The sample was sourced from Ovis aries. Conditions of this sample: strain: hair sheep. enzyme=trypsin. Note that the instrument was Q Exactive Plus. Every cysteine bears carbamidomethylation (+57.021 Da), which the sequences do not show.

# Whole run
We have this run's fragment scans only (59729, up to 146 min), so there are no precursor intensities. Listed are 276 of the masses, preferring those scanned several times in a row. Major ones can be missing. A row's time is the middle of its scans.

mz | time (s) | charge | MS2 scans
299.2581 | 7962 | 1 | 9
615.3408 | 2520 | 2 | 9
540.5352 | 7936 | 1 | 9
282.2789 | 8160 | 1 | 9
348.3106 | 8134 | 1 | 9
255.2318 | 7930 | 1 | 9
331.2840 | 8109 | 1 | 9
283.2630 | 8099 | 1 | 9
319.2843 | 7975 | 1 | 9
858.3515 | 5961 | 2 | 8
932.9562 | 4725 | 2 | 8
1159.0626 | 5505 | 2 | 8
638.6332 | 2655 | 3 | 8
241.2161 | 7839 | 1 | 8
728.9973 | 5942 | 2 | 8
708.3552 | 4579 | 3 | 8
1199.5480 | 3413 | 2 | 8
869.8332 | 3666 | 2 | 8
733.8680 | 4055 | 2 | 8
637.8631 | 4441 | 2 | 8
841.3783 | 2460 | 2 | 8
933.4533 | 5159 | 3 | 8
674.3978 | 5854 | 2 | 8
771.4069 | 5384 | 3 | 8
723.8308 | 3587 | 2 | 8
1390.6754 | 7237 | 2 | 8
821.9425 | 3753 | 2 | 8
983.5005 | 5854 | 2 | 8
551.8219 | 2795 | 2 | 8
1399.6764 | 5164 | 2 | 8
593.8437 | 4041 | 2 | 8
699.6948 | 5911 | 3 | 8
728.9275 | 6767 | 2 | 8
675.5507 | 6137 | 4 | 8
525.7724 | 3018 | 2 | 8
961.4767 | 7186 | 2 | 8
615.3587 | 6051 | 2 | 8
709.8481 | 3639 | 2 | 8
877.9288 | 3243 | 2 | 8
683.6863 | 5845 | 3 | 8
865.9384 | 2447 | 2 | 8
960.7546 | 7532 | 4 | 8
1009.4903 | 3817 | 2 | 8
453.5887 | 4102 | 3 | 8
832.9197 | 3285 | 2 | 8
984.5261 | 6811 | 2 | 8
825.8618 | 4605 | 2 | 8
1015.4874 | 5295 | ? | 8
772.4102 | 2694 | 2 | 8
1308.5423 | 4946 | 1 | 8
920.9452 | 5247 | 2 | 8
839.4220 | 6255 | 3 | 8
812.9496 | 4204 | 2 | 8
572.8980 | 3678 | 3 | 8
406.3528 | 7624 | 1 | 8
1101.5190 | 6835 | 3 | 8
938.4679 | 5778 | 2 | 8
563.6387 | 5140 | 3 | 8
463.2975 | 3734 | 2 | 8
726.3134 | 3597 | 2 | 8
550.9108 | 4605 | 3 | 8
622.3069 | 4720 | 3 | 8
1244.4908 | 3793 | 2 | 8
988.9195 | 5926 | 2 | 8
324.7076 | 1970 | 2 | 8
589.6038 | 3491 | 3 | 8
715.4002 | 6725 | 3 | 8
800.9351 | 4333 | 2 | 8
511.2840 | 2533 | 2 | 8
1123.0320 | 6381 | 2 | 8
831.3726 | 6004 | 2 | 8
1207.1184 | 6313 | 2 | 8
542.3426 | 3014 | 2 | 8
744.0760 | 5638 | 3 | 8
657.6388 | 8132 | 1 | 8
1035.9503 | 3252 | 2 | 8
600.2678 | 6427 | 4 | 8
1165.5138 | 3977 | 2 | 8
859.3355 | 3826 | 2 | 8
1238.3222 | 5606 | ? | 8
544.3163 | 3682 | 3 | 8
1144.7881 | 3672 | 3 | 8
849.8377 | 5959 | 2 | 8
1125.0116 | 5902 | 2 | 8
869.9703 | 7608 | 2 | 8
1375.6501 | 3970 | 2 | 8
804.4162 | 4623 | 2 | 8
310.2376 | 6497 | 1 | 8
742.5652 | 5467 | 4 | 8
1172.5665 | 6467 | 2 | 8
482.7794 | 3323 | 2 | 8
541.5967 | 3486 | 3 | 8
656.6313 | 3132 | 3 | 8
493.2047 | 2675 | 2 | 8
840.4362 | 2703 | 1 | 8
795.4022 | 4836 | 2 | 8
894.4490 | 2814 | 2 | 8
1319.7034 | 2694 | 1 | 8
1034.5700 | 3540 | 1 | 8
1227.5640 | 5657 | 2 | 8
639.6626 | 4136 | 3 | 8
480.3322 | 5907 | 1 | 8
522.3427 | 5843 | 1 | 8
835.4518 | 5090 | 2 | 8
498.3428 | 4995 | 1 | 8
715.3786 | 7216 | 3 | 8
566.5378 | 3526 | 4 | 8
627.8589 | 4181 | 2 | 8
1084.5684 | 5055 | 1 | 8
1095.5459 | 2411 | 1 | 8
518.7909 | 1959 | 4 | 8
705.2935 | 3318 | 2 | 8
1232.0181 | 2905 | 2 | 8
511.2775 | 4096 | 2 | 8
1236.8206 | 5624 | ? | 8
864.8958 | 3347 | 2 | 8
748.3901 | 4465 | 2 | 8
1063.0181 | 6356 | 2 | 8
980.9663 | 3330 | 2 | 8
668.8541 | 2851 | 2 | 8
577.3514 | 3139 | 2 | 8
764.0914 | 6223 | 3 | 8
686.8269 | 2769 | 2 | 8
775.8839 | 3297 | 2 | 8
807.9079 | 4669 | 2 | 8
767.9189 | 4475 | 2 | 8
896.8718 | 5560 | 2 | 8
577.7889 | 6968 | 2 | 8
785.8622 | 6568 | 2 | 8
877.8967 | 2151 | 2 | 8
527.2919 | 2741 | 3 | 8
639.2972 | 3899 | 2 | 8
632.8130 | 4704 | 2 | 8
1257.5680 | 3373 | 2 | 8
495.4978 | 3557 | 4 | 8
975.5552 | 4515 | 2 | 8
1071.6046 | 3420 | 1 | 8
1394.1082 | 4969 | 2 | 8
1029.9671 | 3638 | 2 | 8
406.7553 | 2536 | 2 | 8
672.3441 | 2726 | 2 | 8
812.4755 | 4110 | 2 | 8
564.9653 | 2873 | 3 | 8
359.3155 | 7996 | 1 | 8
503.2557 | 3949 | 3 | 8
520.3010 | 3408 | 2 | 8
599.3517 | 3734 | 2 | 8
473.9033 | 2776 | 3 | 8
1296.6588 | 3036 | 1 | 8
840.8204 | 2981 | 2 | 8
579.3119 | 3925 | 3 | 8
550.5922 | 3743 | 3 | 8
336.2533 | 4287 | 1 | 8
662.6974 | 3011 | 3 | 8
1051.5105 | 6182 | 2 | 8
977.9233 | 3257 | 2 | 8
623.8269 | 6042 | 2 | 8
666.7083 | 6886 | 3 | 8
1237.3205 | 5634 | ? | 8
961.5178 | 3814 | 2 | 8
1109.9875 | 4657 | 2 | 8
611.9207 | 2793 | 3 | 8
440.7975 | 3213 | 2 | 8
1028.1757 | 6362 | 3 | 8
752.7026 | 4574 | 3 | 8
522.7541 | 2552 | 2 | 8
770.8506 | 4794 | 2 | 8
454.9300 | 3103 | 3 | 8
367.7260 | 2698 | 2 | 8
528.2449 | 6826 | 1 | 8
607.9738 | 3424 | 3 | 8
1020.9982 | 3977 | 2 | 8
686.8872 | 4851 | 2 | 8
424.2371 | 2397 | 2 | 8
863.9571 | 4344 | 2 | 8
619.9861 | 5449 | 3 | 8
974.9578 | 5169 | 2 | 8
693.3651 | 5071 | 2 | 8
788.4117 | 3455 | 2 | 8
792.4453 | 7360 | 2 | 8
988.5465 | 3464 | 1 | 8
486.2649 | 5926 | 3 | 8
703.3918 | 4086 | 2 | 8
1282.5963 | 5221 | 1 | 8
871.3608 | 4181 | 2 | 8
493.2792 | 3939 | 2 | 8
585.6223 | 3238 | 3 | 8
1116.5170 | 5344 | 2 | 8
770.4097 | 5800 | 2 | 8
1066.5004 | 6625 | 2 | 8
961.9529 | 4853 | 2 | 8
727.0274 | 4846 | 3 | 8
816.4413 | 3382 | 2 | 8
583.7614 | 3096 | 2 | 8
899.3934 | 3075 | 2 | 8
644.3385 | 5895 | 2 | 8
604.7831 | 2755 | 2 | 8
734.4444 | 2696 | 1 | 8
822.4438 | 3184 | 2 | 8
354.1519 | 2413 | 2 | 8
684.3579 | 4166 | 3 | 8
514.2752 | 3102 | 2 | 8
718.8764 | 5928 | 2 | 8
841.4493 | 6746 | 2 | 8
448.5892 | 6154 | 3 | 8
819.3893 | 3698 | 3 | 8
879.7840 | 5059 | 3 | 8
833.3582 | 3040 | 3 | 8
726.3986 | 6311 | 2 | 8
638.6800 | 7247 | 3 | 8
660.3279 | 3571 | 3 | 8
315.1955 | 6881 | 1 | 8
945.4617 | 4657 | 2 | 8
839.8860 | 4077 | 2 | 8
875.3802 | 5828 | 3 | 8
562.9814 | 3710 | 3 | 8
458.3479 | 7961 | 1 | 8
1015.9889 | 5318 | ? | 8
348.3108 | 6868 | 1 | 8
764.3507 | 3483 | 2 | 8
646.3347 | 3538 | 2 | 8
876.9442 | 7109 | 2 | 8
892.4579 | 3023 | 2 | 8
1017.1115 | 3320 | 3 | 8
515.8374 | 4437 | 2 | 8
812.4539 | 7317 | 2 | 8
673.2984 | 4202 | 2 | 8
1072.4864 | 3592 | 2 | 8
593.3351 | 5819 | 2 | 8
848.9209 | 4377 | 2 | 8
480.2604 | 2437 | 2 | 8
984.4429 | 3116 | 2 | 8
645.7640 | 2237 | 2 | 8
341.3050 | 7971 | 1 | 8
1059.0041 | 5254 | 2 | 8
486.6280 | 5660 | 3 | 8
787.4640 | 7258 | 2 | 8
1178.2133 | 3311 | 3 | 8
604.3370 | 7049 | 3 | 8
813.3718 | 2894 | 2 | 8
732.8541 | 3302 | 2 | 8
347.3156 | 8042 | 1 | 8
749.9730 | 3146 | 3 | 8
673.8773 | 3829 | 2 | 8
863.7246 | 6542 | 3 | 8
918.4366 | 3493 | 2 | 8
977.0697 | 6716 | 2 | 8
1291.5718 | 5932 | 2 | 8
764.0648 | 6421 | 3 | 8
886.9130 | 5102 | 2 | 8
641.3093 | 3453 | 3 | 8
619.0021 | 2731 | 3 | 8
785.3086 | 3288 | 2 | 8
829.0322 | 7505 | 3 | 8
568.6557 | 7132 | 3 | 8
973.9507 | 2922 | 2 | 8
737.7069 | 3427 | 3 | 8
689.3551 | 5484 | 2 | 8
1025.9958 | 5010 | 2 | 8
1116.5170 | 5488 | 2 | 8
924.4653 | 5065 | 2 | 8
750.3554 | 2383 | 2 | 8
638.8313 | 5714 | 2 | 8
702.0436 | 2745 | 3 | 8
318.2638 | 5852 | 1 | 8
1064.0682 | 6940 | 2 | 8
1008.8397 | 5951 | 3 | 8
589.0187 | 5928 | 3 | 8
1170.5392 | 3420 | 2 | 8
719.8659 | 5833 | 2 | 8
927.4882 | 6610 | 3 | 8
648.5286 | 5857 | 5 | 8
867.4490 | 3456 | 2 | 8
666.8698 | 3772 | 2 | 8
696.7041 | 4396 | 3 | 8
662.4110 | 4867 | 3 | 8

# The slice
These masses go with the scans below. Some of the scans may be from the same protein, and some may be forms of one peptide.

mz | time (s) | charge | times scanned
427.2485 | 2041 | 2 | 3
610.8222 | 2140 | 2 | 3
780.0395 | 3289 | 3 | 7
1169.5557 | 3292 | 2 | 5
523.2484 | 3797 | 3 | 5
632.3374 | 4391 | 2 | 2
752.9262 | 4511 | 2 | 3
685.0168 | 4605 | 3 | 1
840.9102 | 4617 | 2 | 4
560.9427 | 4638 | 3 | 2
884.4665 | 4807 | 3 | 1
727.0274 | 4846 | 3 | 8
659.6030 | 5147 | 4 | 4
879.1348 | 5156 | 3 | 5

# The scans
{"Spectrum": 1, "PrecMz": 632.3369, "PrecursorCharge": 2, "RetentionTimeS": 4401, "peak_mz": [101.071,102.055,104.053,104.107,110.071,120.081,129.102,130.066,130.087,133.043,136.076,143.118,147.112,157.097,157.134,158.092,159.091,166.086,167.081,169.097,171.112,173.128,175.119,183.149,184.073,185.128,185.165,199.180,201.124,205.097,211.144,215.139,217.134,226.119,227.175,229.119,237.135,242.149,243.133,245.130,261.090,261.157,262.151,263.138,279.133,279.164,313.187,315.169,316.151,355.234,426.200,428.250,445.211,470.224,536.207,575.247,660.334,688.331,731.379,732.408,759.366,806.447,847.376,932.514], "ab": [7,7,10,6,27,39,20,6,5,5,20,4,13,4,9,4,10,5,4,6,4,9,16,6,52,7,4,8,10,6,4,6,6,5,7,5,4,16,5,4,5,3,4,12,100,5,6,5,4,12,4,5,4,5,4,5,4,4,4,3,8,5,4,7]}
Possible identities:
  AIMESGVAIIPY: 0.60
Annotated peaks: Imm-E = 102.055, Imm-M = 104.053, Imm-Y = 136.076, a2 = 157.134, b2 = 185.128, y2 = 279.133, b4 = 445.211, a7 = 660.334, b7 = 688.331, a8 = 731.379, b8 = 759.366

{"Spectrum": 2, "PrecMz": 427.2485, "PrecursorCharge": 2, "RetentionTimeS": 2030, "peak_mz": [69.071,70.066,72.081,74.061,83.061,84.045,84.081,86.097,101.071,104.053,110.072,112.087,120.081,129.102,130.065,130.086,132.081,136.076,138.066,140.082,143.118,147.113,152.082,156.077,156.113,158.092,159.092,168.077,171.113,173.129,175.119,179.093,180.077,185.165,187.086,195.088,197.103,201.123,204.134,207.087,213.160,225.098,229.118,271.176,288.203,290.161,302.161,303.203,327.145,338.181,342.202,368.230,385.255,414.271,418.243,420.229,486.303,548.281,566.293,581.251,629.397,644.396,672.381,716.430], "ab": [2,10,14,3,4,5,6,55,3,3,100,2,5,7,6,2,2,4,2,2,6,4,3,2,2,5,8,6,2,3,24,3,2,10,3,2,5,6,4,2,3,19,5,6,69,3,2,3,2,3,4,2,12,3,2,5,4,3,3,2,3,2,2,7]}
Possible identities:
  HSLLDIR: 0.99
Annotated peaks: Imm-L/I = 86.097, Imm-H = 110.072, Imm-R-17 = 112.087, y1-17 = 158.092, SL-28 internal = 173.129, y1 = 175.119, a2 = 197.103, SL internal = 201.123, b2-18 = 207.087, b2 = 225.098, LD internal = 229.118, y2-17 = 271.176, y2 = 288.203, b3 = 338.181, LLD internal = 342.202, precursor-18^2 = 418.243, b5-18 = 548.281, b5 = 566.293, y5 = 629.397, y6 = 716.430

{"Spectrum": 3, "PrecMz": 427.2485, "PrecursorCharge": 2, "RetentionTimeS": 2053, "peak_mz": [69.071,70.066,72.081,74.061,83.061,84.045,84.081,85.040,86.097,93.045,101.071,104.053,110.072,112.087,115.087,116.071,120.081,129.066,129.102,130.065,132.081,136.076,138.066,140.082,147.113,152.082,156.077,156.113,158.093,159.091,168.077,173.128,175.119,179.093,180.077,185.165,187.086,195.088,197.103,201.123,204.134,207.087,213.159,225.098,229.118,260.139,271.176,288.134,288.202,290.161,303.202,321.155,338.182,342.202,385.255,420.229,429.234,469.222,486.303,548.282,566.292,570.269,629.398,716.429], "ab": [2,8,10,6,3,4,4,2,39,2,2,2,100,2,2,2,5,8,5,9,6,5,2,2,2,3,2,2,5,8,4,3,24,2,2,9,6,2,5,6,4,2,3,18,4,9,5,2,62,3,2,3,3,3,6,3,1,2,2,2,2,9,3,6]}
Same precursor as scan 2 and at about the same time. Recurring here: that scan's b2, b3, b5, y1, y2, y5 and y6.
Possible identities:
  HSLLDIR: 0.99
Annotated peaks: Imm-L/I = 86.097, Imm-H = 110.072, Imm-R-17 = 112.087, y1-17 = 158.093, SL-28 internal = 173.128, y1 = 175.119, a2 = 197.103, SL internal = 201.123, b2-18 = 207.087, b2 = 225.098, LD internal = 229.118, y2-17 = 271.176, y2 = 288.202, b3 = 338.182, LLD internal = 342.202, SLLD internal = 429.234, b5-18 = 548.282, b5 = 566.292, y5 = 629.398, y6 = 716.429

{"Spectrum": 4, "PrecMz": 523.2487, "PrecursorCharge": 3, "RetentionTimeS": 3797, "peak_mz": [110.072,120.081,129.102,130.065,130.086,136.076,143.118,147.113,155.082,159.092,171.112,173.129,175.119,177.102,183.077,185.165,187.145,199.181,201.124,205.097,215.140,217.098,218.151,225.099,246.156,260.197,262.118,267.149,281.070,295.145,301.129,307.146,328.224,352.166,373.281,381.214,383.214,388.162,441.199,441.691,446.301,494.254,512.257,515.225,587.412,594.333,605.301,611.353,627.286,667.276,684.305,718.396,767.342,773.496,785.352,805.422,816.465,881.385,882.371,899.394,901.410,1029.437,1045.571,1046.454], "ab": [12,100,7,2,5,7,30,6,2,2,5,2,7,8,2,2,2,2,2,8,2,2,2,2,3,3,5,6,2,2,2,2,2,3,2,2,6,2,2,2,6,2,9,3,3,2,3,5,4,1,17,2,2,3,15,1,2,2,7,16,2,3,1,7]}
Possible identities:
  GIFGFFNTGDEHAR: 0.99
Annotated peaks: Imm-H = 110.072, Imm-F = 120.081, a2 = 143.118, b2 = 171.112, y1 = 175.119, FG-28 internal = 177.102, FG internal = 205.097, y2 = 246.156, FN internal = 262.118, FF-28 internal = 267.149, FF internal = 295.145, FGF internal = 352.166, y3 = 383.214, y8-18^2 = 441.199, y8-17^2 = 441.691, y4 = 512.257, y9-17^2 = 515.225, y5 = 627.286, y6-17 = 667.276, y6 = 684.305, y7-18 = 767.342, y7 = 785.352, y8-18 = 881.385, y8-17 = 882.371, y8 = 899.394, y9-17 = 1029.437, y9 = 1046.454

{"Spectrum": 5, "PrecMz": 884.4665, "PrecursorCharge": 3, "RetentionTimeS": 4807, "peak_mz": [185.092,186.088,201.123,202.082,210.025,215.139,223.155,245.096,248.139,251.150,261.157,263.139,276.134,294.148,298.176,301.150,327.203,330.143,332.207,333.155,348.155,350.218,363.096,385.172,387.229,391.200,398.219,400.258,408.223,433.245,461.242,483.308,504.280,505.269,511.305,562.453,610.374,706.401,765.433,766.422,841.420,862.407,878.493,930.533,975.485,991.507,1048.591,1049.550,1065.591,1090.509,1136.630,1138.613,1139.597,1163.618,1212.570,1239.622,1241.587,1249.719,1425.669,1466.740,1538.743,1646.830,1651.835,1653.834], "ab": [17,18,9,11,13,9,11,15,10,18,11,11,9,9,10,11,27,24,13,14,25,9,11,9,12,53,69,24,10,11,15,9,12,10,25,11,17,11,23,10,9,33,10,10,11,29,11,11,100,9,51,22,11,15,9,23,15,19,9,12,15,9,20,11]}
Possible identities:
  LFHLVPSIIGVNNHECGFLLPM(+15.99)K: 0.90
Annotated peaks: b2 = 261.157, y2 = 294.148, y3-64 = 327.203, y3 = 391.200, b3 = 398.219, a4 = 483.308, y4 = 504.280, b4 = 511.305, b5 = 610.374

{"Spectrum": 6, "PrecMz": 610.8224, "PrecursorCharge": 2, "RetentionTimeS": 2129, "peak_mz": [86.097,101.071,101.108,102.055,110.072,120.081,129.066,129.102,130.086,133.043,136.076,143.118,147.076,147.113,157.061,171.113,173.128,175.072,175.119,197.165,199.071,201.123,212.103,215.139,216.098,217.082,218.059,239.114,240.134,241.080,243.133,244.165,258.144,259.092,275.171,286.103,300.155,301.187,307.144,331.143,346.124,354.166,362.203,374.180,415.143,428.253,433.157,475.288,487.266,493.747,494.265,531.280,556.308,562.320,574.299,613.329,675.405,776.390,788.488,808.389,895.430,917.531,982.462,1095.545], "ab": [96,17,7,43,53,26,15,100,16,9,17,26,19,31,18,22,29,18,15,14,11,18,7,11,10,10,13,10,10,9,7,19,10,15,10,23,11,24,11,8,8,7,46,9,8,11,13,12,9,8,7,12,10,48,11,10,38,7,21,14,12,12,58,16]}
Possible identities:
  SSEELLSISQK: 0.99
Annotated peaks: Imm-L/I = 86.097, Imm-Q = 101.071, Imm-K = 101.108, Imm-E = 102.055, y1-18 = 129.102, y1-17 = 130.086, a2 = 147.076, y1 = 147.113, b2-18 = 157.061, b2 = 175.072, y2-17 = 258.144, y2 = 275.171, b3-18 = 286.103, SEE internal = 346.124, y3 = 362.203, b4-18 = 415.143, b4 = 433.157, y4 = 475.288, y5 = 562.320, y6 = 675.405, y7 = 788.488, y8 = 917.531

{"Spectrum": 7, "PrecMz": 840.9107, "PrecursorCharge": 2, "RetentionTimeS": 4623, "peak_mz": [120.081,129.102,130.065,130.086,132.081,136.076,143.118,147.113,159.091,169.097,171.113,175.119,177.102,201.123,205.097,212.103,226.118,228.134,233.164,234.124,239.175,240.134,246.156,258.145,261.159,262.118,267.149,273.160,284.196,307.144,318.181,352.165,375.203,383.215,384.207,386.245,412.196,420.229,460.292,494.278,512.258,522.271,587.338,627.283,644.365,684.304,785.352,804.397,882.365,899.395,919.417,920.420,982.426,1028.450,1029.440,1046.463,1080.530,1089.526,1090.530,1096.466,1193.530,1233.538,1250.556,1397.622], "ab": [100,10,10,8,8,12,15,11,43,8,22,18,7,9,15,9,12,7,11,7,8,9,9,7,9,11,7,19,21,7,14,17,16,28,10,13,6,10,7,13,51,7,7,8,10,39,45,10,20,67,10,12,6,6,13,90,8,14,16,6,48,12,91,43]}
Relative to scan 4, this peptide measures about 113.08 Da heavier. The peaks in common include scan 4's y2, y3, y4, y5, y6, y7, y8 and y9. Moved by the same mass: scan 4's b2 to 284.196 (b3 here).
Possible identities:
  LGIFGFFNTGDEHAR: 0.99
Annotated peaks: Imm-F = 120.081, a2 = 143.118, b2 = 171.113, y1 = 175.119, FG-28 internal = 177.102, FG internal = 205.097, IF-28 internal = 233.164, FN-28 internal = 234.124, y2 = 246.156, IF internal = 261.159, FN internal = 262.118, b3 = 284.196, GIF internal = 318.181, FGF internal = 352.165, GIFG internal = 375.203, y3 = 383.215, y4 = 512.258, y5 = 627.283, y6 = 684.304, y7 = 785.352, y8-17 = 882.365, y8 = 899.395, y9-18 = 1028.450, y9-17 = 1029.440, y9 = 1046.463, y10 = 1193.530, y11 = 1250.556, y12 = 1397.622

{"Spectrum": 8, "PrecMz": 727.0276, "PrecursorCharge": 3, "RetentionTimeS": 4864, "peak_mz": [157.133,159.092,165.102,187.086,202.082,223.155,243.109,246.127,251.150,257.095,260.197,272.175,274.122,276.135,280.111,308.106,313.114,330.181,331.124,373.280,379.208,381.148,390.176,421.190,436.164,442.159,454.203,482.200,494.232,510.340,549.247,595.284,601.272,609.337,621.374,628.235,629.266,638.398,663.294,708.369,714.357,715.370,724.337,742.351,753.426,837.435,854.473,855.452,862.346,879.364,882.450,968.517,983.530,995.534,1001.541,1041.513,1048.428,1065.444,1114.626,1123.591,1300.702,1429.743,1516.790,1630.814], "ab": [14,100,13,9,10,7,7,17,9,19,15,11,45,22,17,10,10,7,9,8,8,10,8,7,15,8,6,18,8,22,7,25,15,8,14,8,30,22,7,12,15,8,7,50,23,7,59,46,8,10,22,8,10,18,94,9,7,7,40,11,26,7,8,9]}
Possible identities:
  LCFQNSEWLFTDQHILK: 0.99
Annotated peaks: Imm-W = 159.092, NS internal = 202.082, HI-28 internal = 223.155, QN internal = 243.109, a2 = 246.127, HI internal = 251.150, y2 = 260.197, b2 = 274.122, FQ internal = 276.135, CF-28 internal = 280.111, CF internal = 308.106, NSE-18 internal = 313.114, NSE internal = 331.124, y3 = 373.280, QHI internal = 379.208, DQH internal = 381.148, FQN internal = 390.176, b3 = 421.190, CFQ internal = 436.164, TDQH internal = 482.200, DQHI internal = 494.232, y4 = 510.340, b4 = 549.247, y5-17 = 621.374, y5 = 638.398, b5 = 663.294, y11^2 = 715.370, y6 = 753.426, y7 = 854.473, b7-17 = 862.346, b7 = 879.364, y8-18 = 983.530, y8 = 1001.541, b8-17 = 1048.428, b8 = 1065.444, y9 = 1114.626, y10 = 1300.702, y11 = 1429.743, y12 = 1516.790, y13 = 1630.814

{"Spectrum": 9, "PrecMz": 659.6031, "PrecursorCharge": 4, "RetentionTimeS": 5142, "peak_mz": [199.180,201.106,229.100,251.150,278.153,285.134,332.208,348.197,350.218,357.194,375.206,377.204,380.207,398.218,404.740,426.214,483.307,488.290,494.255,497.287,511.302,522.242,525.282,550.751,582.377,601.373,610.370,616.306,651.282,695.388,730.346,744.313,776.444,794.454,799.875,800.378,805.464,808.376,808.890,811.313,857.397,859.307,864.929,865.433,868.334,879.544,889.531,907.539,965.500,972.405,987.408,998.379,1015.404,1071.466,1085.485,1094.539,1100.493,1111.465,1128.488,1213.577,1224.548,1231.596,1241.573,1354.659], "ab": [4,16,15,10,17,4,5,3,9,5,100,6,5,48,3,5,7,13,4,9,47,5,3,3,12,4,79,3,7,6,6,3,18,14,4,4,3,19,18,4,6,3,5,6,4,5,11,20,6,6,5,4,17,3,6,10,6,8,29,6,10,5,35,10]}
Compared with scan 5, this peptide measures about 15.99 Da lighter. The peaks in common include that scan's b3, b4 and b5. Shifted by that mass: scan 5's y2 to 278.153, y3 to 375.206, y4 to 488.290.
Possible identities:
  LFHLVPSIIGVNNHECGFLLPMK: 0.99
Annotated peaks: PM-28 internal = 201.106, PM internal = 229.100, HL internal = 251.150, y2 = 278.153, FH internal = 285.134, HLV internal = 350.218, y3-18 = 357.194, y3 = 375.206, b3-18 = 380.207, b3 = 398.218, a4 = 483.307, y4 = 488.290, FHLV internal = 497.287, b4 = 511.302, a5 = 582.377, y5 = 601.373, b5 = 610.370, y10^2 = 616.306, y12^2 = 730.346, b7-18 = 776.444, b7 = 794.454, y14-17^2 = 799.875, y14-17^2 isotope = 800.378, y7 = 805.464, y15^2 = 864.929, y15^2 isotope = 865.433, a8 = 879.544, b8-18 = 889.531, b8 = 907.539, y8 = 965.500, y9 = 1094.539, y10-18 = 1213.577, y10 = 1231.596

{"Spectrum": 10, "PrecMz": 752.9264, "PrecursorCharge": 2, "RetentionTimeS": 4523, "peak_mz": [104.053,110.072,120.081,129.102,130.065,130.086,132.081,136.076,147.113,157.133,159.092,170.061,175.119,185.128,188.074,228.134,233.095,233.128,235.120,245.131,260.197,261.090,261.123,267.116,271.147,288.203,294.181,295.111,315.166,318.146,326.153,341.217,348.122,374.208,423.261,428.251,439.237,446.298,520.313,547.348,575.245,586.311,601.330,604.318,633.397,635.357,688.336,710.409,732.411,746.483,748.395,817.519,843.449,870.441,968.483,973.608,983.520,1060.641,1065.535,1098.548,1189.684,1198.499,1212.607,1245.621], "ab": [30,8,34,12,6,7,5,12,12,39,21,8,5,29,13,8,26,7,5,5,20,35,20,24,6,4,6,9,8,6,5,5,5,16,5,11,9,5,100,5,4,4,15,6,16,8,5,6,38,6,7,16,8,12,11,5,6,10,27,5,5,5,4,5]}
Possible identities:
  AIMESGVAIIPYLK: 0.99
Annotated peaks: Imm-M = 104.053, y1-18 = 129.102, y1-17 = 130.086, Imm-Y = 136.076, y1 = 147.113, a2 = 157.133, b2 = 185.128, GVA internal = 228.134, y2 = 260.197, SGVA internal = 315.166, GVAI internal = 341.217, MES internal = 348.122, IPY internal = 374.208, y3 = 423.261, y4 = 520.313, y5 = 633.397, b7 = 688.336, y6 = 746.483, y7 = 817.519, y9 = 973.608, y10 = 1060.641, y11 = 1189.684
Probable second peptide in the scan: MYFPGYFPSELR [z=2] - y1 = 175.119, y2 = 288.203, b2 = 295.111, y5 = 601.330, y6 = 748.395, y8 = 968.483, y9 = 1065.535, y10 = 1212.607

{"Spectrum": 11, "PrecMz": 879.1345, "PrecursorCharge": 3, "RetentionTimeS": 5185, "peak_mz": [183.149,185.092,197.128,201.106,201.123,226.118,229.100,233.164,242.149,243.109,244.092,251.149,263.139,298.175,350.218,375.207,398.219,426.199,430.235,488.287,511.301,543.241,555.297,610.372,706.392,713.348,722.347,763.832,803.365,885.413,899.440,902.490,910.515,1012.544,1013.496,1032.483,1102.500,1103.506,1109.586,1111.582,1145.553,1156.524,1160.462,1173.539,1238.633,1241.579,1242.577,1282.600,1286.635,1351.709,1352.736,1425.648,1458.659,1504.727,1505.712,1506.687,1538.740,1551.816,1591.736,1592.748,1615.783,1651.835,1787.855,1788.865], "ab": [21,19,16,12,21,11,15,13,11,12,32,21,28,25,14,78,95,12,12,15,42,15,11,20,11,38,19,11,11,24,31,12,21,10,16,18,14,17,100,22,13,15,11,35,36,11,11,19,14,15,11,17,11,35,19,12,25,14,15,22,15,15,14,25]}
Same neutral mass as scan 9, at another charge. Recurring here: scan 9's b3, b4, b5, y3 and y4.
Possible identities:
  LFHLVPSIIGVNNHECGFLLPMK: 0.90
Annotated peaks: a2 = 233.164, PSI internal = 298.175, HLV internal = 350.218, y3 = 375.207, b3 = 398.219, y4 = 488.287, b4 = 511.301, b5 = 610.372, y18^2 = 1013.496, y14 = 1615.783

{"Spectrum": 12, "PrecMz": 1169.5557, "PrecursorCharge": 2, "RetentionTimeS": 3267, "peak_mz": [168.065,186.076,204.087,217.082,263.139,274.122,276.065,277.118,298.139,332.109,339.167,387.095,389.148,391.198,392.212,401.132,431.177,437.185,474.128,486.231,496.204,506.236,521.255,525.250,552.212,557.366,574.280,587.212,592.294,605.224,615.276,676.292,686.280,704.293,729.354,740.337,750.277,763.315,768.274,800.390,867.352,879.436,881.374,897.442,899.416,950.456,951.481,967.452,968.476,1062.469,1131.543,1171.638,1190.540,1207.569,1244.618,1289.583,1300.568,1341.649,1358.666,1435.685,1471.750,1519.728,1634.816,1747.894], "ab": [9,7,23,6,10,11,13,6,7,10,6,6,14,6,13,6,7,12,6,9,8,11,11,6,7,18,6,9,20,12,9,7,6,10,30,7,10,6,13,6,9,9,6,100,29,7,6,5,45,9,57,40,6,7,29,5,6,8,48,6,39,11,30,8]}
Possible identities:
  VSEDCLYLNIYAPAHAETGSK: 0.99
Annotated peaks: SE internal = 217.082, CL internal = 274.122, DC internal = 276.065, b3-18 = 298.139, SED internal = 332.109, DCL internal = 389.148, YLN internal = 391.198, y4 = 392.212, b4 = 431.177, CLY internal = 437.185, PAHAE internal = 506.236, y5 = 521.255, DCLY internal = 552.212, y6-18 = 574.280, y6 = 592.294, a6 = 676.292, b6-18 = 686.280, b6 = 704.293, y7 = 729.354, y8 = 800.390, b7 = 867.352, y9-18 = 879.436, y9 = 897.442, y10-18 = 950.456, y10 = 968.476, y11 = 1131.543, b10-17 = 1190.540, b10 = 1207.569, y12 = 1244.618, y13-17 = 1341.649, y13 = 1358.666, y14 = 1471.750, y15 = 1634.816, y16 = 1747.894

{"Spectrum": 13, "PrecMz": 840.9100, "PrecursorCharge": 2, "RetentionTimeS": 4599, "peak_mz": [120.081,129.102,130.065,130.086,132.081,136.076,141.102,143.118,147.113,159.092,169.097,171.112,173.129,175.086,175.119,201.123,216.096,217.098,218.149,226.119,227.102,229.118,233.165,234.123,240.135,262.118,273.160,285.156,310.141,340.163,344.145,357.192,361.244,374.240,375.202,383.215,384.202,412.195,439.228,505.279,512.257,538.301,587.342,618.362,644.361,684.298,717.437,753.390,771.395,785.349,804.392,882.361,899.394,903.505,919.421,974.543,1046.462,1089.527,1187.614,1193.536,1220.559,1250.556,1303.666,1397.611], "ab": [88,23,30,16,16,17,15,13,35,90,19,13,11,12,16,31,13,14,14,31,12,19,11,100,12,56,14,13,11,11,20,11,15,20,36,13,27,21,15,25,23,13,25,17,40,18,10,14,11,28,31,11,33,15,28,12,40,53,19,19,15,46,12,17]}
The same precursor as scan 7 and at about the same time. The peaks in common include that scan's y4, y6, y7, y8, y9, y10, y11 and y12.
Possible identities:
  LGIFGFFNTGDEHAR: 0.99
Annotated peaks: Imm-F = 120.081, a2 = 143.118, b2 = 171.112, y1 = 175.119, GIFG internal = 375.202, y3 = 383.215, y4 = 512.257, y6 = 684.298, y7 = 785.349, y8-17 = 882.361, y8 = 899.394, y9 = 1046.462, y10 = 1193.536, y11 = 1250.556, y12 = 1397.611

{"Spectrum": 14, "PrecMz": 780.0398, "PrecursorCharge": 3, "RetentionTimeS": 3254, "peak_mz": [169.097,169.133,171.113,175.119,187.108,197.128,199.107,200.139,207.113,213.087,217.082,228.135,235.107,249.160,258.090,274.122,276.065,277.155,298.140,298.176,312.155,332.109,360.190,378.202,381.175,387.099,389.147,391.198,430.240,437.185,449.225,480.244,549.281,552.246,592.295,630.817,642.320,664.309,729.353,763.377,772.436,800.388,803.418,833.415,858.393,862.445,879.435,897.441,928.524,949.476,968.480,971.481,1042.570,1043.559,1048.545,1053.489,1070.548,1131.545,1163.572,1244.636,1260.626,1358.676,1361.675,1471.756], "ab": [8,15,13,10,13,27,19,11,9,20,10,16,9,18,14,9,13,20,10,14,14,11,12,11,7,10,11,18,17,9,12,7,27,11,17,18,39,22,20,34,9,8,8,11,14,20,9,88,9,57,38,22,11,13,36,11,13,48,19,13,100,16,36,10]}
Same neutral mass as scan 12, in a different charge state and at about the same time. Recurring here: that scan's y7, y8, y9, y10, y11, y12, y13 and y14.
Possible identities:
  VSEDCLYLNIYAPAHAETGSK: 0.99
Annotated peaks: b2-18 = 169.097, b2 = 187.108, b3-18 = 298.140, SED internal = 332.109, DCL internal = 389.147, YLN internal = 391.198, CLY internal = 437.185, y9^2 = 449.225, y6 = 592.295, y7 = 729.353, y8 = 800.388, y9-18 = 879.435, y9 = 897.441, y10 = 968.480, y11 = 1131.545, y12 = 1244.636, y13 = 1358.676, y14 = 1471.756
Probable second peptide in the scan: VPTPDVSVVDLTCR [z=2] - y1 = 175.119, b2 = 197.128, b3 = 298.176, y4 = 549.281, y5 = 664.309, y6 = 763.377, y7 = 862.445, y8 = 949.476, y9 = 1048.545, y10 = 1163.572, y11 = 1260.626, y12 = 1361.675

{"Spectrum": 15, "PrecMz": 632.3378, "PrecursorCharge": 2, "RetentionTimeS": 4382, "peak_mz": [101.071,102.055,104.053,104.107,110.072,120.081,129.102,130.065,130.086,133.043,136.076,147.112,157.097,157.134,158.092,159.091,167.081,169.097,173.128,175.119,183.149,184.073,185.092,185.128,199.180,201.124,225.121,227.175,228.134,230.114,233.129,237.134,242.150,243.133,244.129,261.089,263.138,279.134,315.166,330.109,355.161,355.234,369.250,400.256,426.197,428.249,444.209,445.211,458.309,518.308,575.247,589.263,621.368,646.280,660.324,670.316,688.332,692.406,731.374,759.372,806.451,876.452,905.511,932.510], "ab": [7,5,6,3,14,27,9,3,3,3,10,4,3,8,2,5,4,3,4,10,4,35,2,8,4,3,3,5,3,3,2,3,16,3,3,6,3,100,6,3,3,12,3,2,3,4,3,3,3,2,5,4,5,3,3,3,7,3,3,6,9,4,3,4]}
Relative to scan 10, the neutral mass is about 241.18 Da lighter. Recurring here: scan 10's b2 and b7. Moved by the same mass: scan 10's y4 to 279.134 (y2 here).
Possible identities:
  AIMESGVAIIPY: 0.99
Annotated peaks: Imm-E = 102.055, Imm-M = 104.053, Imm-Y = 136.076, a2 = 157.134, b2 = 185.128, GVA internal = 228.134, SGV internal = 244.129, y2 = 279.134, SGVA internal = 315.166, b4 = 445.211, b6 = 589.263, b7-18 = 670.316, b7 = 688.332, a8 = 731.374, b8 = 759.372

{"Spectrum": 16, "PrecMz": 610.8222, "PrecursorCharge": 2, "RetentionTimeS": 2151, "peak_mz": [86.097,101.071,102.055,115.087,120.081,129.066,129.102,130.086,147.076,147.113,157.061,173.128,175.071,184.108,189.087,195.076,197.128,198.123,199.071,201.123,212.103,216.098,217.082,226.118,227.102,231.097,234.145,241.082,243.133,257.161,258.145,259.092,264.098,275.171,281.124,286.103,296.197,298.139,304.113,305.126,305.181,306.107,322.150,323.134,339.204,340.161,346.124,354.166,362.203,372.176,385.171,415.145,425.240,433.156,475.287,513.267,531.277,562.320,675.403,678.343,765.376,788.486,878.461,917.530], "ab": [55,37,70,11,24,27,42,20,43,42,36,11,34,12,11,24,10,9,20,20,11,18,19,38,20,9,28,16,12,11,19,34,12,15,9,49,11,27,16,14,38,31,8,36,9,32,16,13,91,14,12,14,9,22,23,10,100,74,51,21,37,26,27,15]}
Same precursor as scan 6 and at about the same time. The peaks in common include that scan's y1, y2, y3, y4, y5, y6, y7 and y8.
Possible identities:
  SSEELLSISQK: 0.99
Annotated peaks: Imm-L/I = 86.097, Imm-Q = 101.071, Imm-E = 102.055, y1-18 = 129.102, y1-17 = 130.086, a2 = 147.076, y1 = 147.113, b2-18 = 157.061, b2 = 175.071, y2-18 = 257.161, y2-17 = 258.145, y2 = 275.171, b3-18 = 286.103, b3 = 304.113, SEE internal = 346.124, EEL-18 internal = 354.166, y3 = 362.203, EEL internal = 372.176, b4-18 = 415.145, b4 = 433.156, y4 = 475.287, y5 = 562.320, y6 = 675.403, y7 = 788.486, y8 = 917.530

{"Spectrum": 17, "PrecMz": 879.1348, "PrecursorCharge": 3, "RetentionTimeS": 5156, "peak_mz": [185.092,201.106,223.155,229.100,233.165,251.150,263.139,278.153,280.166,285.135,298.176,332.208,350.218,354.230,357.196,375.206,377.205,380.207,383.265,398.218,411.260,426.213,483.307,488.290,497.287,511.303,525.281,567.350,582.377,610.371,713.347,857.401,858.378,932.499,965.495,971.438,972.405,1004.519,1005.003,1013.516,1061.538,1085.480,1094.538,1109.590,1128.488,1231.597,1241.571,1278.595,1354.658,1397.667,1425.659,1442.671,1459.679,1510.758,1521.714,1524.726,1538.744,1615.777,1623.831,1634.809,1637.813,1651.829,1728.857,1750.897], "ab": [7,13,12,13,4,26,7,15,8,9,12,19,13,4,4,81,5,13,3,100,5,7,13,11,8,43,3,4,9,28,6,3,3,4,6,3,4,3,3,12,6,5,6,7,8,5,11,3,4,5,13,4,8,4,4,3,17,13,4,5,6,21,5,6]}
The same neutral mass as scan 9, at another charge and at about the same time. The peaks in common include scan 9's b4, b5, y2, y3, y4, y8, y9 and y10.
Possible identities:
  LFHLVPSIIGVNNHECGFLLPMK: 0.99
Annotated peaks: PS internal = 185.092, PM-28 internal = 201.106, HL-28 internal = 223.155, PM internal = 229.100, a2 = 233.165, HL internal = 251.150, y2 = 278.153, PSI-18 internal = 280.166, FH internal = 285.135, PSI internal = 298.176, HLV internal = 350.218, y3-18 = 357.196, y3 = 375.206, b3-18 = 380.207, IIGV internal = 383.265, b3 = 398.218, PSII internal = 411.260, a4 = 483.307, y4 = 488.290, FHLV internal = 497.287, b4 = 511.303, PSIIGV internal = 567.350, a5 = 582.377, b5 = 610.371, y8 = 965.495, y18-18^2 = 1004.519, y18-17^2 = 1005.003, y18^2 = 1013.516, y9 = 1094.538, y10 = 1231.597, y12 = 1459.679, y14 = 1615.777, y15 = 1728.857

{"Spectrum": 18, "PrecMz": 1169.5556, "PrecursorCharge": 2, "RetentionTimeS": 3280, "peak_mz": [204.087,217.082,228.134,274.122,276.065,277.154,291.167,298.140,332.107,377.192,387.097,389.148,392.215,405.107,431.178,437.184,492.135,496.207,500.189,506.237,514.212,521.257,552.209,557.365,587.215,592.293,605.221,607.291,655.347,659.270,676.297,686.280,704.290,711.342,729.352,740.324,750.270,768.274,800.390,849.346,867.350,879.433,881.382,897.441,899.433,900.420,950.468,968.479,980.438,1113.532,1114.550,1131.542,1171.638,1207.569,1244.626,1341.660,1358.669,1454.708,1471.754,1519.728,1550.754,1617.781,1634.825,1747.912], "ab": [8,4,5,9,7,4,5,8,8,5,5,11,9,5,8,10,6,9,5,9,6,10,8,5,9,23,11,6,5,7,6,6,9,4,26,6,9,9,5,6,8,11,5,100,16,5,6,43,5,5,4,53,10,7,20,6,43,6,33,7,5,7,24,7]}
Same precursor as scan 12 and at about the same time. The peaks in common include that scan's y9, y10, y11, y12, y13, y14, y15 and y16.
Possible identities:
  VSEDCLYLNIYAPAHAETGSK: 0.99
Annotated peaks: SE internal = 217.082, LN internal = 228.134, CL internal = 274.122, DC internal = 276.065, LY internal = 277.154, y3 = 291.167, b3-18 = 298.140, SED internal = 332.107, APAH internal = 377.192, EDC-18 internal = 387.097, DCL internal = 389.148, y4 = 392.215, EDC internal = 405.107, b4 = 431.178, CLY internal = 437.184, PAHAE internal = 506.237, y5 = 521.257, DCLY internal = 552.209, y6 = 592.293, a6 = 676.297, b6-18 = 686.280, b6 = 704.290, y7-18 = 711.342, y7 = 729.352, y8 = 800.390, b7-18 = 849.346, b7 = 867.350, y9-18 = 879.433, y9 = 897.441, b16-18^2 = 900.420, y10-18 = 950.468, y10 = 968.479, b8 = 980.438, y11-18 = 1113.532, y11 = 1131.542, b10 = 1207.569, y12 = 1244.626, y13 = 1358.669, y14 = 1471.754, y15-17 = 1617.781, y15 = 1634.825, y16 = 1747.912

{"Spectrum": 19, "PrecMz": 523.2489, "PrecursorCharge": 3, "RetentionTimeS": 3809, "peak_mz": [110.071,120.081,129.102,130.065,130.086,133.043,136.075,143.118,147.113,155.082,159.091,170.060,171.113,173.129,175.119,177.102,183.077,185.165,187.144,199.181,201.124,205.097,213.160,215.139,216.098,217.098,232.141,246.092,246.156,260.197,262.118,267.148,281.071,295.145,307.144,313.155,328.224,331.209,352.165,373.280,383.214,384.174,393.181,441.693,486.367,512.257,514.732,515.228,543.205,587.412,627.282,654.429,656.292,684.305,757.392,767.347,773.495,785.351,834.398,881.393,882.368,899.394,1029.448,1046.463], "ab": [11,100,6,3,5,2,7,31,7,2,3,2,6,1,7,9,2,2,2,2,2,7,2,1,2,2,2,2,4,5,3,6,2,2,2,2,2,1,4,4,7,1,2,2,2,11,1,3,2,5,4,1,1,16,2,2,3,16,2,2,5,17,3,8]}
The same precursor as scan 4 and at about the same time. The peaks in common include that scan's y2, y3, y4, y5, y6, y7, y8 and y9.
Possible identities:
  GIFGFFNTGDEHAR: 0.99
Annotated peaks: Imm-H = 110.071, Imm-F = 120.081, a2 = 143.118, b2 = 171.113, y1 = 175.119, FG-28 internal = 177.102, FG internal = 205.097, NT internal = 216.098, y2 = 246.156, FN internal = 262.118, FF-28 internal = 267.148, FF internal = 295.145, FGF internal = 352.165, y3 = 383.214, y7-18^2 = 384.174, y7^2 = 393.181, y4 = 512.257, y9-18^2 = 514.732, y5 = 627.282, y6 = 684.305, y7-18 = 767.347, y7 = 785.351, y8-18 = 881.393, y8-17 = 882.368, y8 = 899.394, y9 = 1046.463

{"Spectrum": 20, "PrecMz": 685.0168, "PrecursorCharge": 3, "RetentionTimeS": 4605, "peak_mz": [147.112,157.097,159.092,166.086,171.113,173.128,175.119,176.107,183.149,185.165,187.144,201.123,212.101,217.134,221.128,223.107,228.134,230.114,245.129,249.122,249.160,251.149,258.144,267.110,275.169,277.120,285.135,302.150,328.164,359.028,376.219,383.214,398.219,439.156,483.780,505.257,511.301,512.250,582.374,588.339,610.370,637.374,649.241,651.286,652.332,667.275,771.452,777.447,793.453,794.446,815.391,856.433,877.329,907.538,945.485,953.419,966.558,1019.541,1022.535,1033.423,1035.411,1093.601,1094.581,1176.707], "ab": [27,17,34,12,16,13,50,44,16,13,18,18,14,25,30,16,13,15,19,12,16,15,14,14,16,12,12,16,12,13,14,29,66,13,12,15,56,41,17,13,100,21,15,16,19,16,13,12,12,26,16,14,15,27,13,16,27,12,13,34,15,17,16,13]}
Against scan 11, the neutral mass is about 582.35 Da lighter. Recurring here: that scan's b3, b4 and b5. Shifted by that mass: that scan's y14 to 1033.423 (y9 here).
Possible identities:
  LFHLVPSIIGVNNHECGF: 0.99
Annotated peaks: y1 = 166.086, y2 = 223.107, b3 = 398.219, b4 = 511.301, a5 = 582.374, b5 = 610.370, b12-17^2 = 637.374, y5 = 649.241, b7 = 794.446, y7 = 877.329, b8 = 907.538, y9 = 1033.423, b11 = 1176.707

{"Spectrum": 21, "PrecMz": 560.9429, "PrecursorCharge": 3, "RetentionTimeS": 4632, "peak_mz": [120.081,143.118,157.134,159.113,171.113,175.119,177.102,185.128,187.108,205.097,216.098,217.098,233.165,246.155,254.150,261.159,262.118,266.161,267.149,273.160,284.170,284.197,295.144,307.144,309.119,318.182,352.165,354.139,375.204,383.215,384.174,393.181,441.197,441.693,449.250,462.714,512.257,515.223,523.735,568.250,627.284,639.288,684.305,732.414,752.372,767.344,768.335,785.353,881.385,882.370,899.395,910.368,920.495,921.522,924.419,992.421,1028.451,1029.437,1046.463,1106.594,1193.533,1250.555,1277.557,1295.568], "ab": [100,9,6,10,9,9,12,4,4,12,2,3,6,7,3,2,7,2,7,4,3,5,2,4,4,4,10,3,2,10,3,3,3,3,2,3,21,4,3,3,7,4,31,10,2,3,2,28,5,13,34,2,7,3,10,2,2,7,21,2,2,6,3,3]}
Same neutral mass as scan 7, at another charge and at about the same time. The peaks in common include that scan's y4, y5, y6, y7, y8, y9, y10 and y11.
Possible identities:
  LGIFGFFNTGDEHAR: 0.99
Annotated peaks: Imm-F = 120.081, a2 = 143.118, b2 = 171.113, y1 = 175.119, FG-28 internal = 177.102, FG internal = 205.097, NT internal = 216.098, IF-28 internal = 233.165, y2 = 246.155, IF internal = 261.159, FN internal = 262.118, FF-28 internal = 267.149, b3 = 284.197, FF internal = 295.144, GIF internal = 318.182, FGF internal = 352.165, GIFG internal = 375.204, y3 = 383.215, y7-18^2 = 384.174, y7^2 = 393.181, y8-18^2 = 441.197, y8-17^2 = 441.693, y4 = 512.257, y9-17^2 = 515.223, y9^2 = 523.735, y5 = 627.284, y6 = 684.305, y7-18 = 767.344, y7 = 785.353, y8-18 = 881.385, y8-17 = 882.370, y8 = 899.395, y9-18 = 1028.451, y9-17 = 1029.437, y9 = 1046.463, y10 = 1193.533, y11 = 1250.555
Probable second peptide in the scan: EGANPGFHEAIGDVLALSVSTPTHLHK [z=5] - y2 = 284.170, y6 = 732.414, y8 = 920.495, y10 = 1106.594, b13 = 1295.568

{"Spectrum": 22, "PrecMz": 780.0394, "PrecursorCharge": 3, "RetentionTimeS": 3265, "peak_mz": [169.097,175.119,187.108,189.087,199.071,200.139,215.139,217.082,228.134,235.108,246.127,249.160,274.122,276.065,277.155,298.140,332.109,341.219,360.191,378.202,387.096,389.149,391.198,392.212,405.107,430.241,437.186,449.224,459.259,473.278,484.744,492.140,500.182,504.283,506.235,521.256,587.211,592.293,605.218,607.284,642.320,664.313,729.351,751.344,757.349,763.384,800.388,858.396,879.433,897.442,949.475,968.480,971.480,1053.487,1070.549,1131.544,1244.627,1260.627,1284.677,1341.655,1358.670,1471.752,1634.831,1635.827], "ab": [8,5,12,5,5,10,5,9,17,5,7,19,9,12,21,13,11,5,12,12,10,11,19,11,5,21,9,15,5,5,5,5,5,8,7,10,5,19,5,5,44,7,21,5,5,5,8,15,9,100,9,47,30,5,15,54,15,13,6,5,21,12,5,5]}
Same neutral mass as scan 18, at another charge and at about the same time. Recurring here: that scan's y8, y9, y10, y11, y12, y13, y14 and y15.
Possible identities:
  VSEDCLYLNIYAPAHAETGSK: 0.99
Annotated peaks: b2-18 = 169.097, b2 = 187.108, SE-28 internal = 189.087, SE-18 internal = 199.071, LN-28 internal = 200.139, SE internal = 217.082, LN internal = 228.134, YA internal = 235.108, CL-28 internal = 246.127, LY-28 internal = 249.160, CL internal = 274.122, DC internal = 276.065, LY internal = 277.155, b3-18 = 298.140, SED internal = 332.109, LNI internal = 341.219, EDC-18 internal = 387.096, DCL internal = 389.149, YLN internal = 391.198, y4 = 392.212, EDC internal = 405.107, CLY internal = 437.186, y9^2 = 449.224, y10^2 = 484.744, SEDC internal = 492.140, LYLN internal = 504.283, PAHAE internal = 506.235, y5 = 521.256, y6 = 592.293, PAHAET internal = 607.284, y7 = 729.351, y8 = 800.388, y9-18 = 879.433, y9 = 897.442, y10 = 968.480, y11 = 1131.544, y12 = 1244.627, y13 = 1358.670, y14 = 1471.752, y15 = 1634.831, y15 isotope = 1635.827

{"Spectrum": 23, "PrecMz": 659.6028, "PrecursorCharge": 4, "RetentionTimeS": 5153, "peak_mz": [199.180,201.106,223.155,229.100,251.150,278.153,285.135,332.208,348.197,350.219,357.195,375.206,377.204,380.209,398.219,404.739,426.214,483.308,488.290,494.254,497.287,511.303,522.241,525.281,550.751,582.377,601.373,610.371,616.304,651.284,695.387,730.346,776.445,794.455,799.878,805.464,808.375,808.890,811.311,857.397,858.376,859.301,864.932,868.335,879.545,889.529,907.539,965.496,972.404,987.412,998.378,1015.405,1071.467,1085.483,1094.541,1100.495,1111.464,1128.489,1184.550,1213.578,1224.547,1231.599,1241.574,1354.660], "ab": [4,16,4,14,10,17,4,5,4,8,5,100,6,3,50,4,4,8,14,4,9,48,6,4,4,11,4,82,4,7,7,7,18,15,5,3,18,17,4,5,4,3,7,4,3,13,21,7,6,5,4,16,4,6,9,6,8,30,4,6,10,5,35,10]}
The same neutral mass as scan 11, in a different charge state. The peaks in common include that scan's b3, b4, b5, y3 and y4.
Possible identities:
  LFHLVPSIIGVNNHECGFLLPMK: 0.99
Annotated peaks: PM-28 internal = 201.106, HL-28 internal = 223.155, PM internal = 229.100, HL internal = 251.150, y2 = 278.153, FH internal = 285.135, HLV internal = 350.219, y3-18 = 357.195, y3 = 375.206, b3-18 = 380.209, b3 = 398.219, a4 = 483.308, y4 = 488.290, FHLV internal = 497.287, b4 = 511.303, a5 = 582.377, y5 = 601.373, b5 = 610.371, y10^2 = 616.304, y12^2 = 730.346, b7-18 = 776.445, b7 = 794.455, y14-17^2 = 799.878, y7 = 805.464, y15^2 = 864.932, a8 = 879.545, b8-18 = 889.529, b8 = 907.539, y8 = 965.496, y9 = 1094.541, y10-18 = 1213.578, y10 = 1231.599

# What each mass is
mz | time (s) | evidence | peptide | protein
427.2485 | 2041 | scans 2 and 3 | HSLLDIR | Carboxylic ester hydrolase (A0A835ZSH4)
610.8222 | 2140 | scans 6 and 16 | SSEELLSISQK | Carboxylic ester hydrolase (A0A835ZSH4)
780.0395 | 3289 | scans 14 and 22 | VSEDCLYLNIYAPAHAETGSK | Carboxylic ester hydrolase (A0A835ZSH4)
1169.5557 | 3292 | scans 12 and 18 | VSEDCLYLNIYAPAHAETGSK | Carboxylic ester hydrolase (A0A835ZSH4)
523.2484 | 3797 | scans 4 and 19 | GIFGFFNTGDEHAR | Carboxylic ester hydrolase (A0A835ZSH4)
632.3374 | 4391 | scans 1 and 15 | AIMESGVAIIPY | Carboxylic ester hydrolase (A0A835ZSH4)
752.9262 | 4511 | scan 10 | AIMESGVAIIPYLK | Carboxylic ester hydrolase (A0A835ZSH4)
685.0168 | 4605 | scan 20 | LFHLVPSIIGVNNHECGF | Carboxylic ester hydrolase (A0A835ZSH4)
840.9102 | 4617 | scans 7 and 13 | LGIFGFFNTGDEHAR | Carboxylic ester hydrolase (A0A835ZSH4)
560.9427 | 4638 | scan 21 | LGIFGFFNTGDEHAR | Carboxylic ester hydrolase (A0A835ZSH4)
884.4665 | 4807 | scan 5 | LFHLVPSIIGVNNHECGFLLPM(+15.99)K | Carboxylic ester hydrolase (A0A835ZSH4)
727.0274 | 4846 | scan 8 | LCFQNSEWLFTDQHILK | Carboxylic ester hydrolase (A0A835ZSH4)
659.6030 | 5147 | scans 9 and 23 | LFHLVPSIIGVNNHECGFLLPMK | Carboxylic ester hydrolase (A0A835ZSH4)
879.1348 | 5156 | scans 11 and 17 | LFHLVPSIIGVNNHECGFLLPMK | Carboxylic ester hydrolase (A0A835ZSH4)

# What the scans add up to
- Scans 2, 3, 4, 5, 6, 7, 8, 9, 10, 11, 12, 13, 14, 15, 16, 17, 18, 19, 20, 21, 22 and 23: 10 peptides of Carboxylic ester hydrolase (JEQ12_004996, A0A835ZSH4). These scans cover residues 94-110, 118-138, 178-192, 249-262, 297-307, 332-354 and 395-401 of its 576 residues. Scan 1 may belong here too.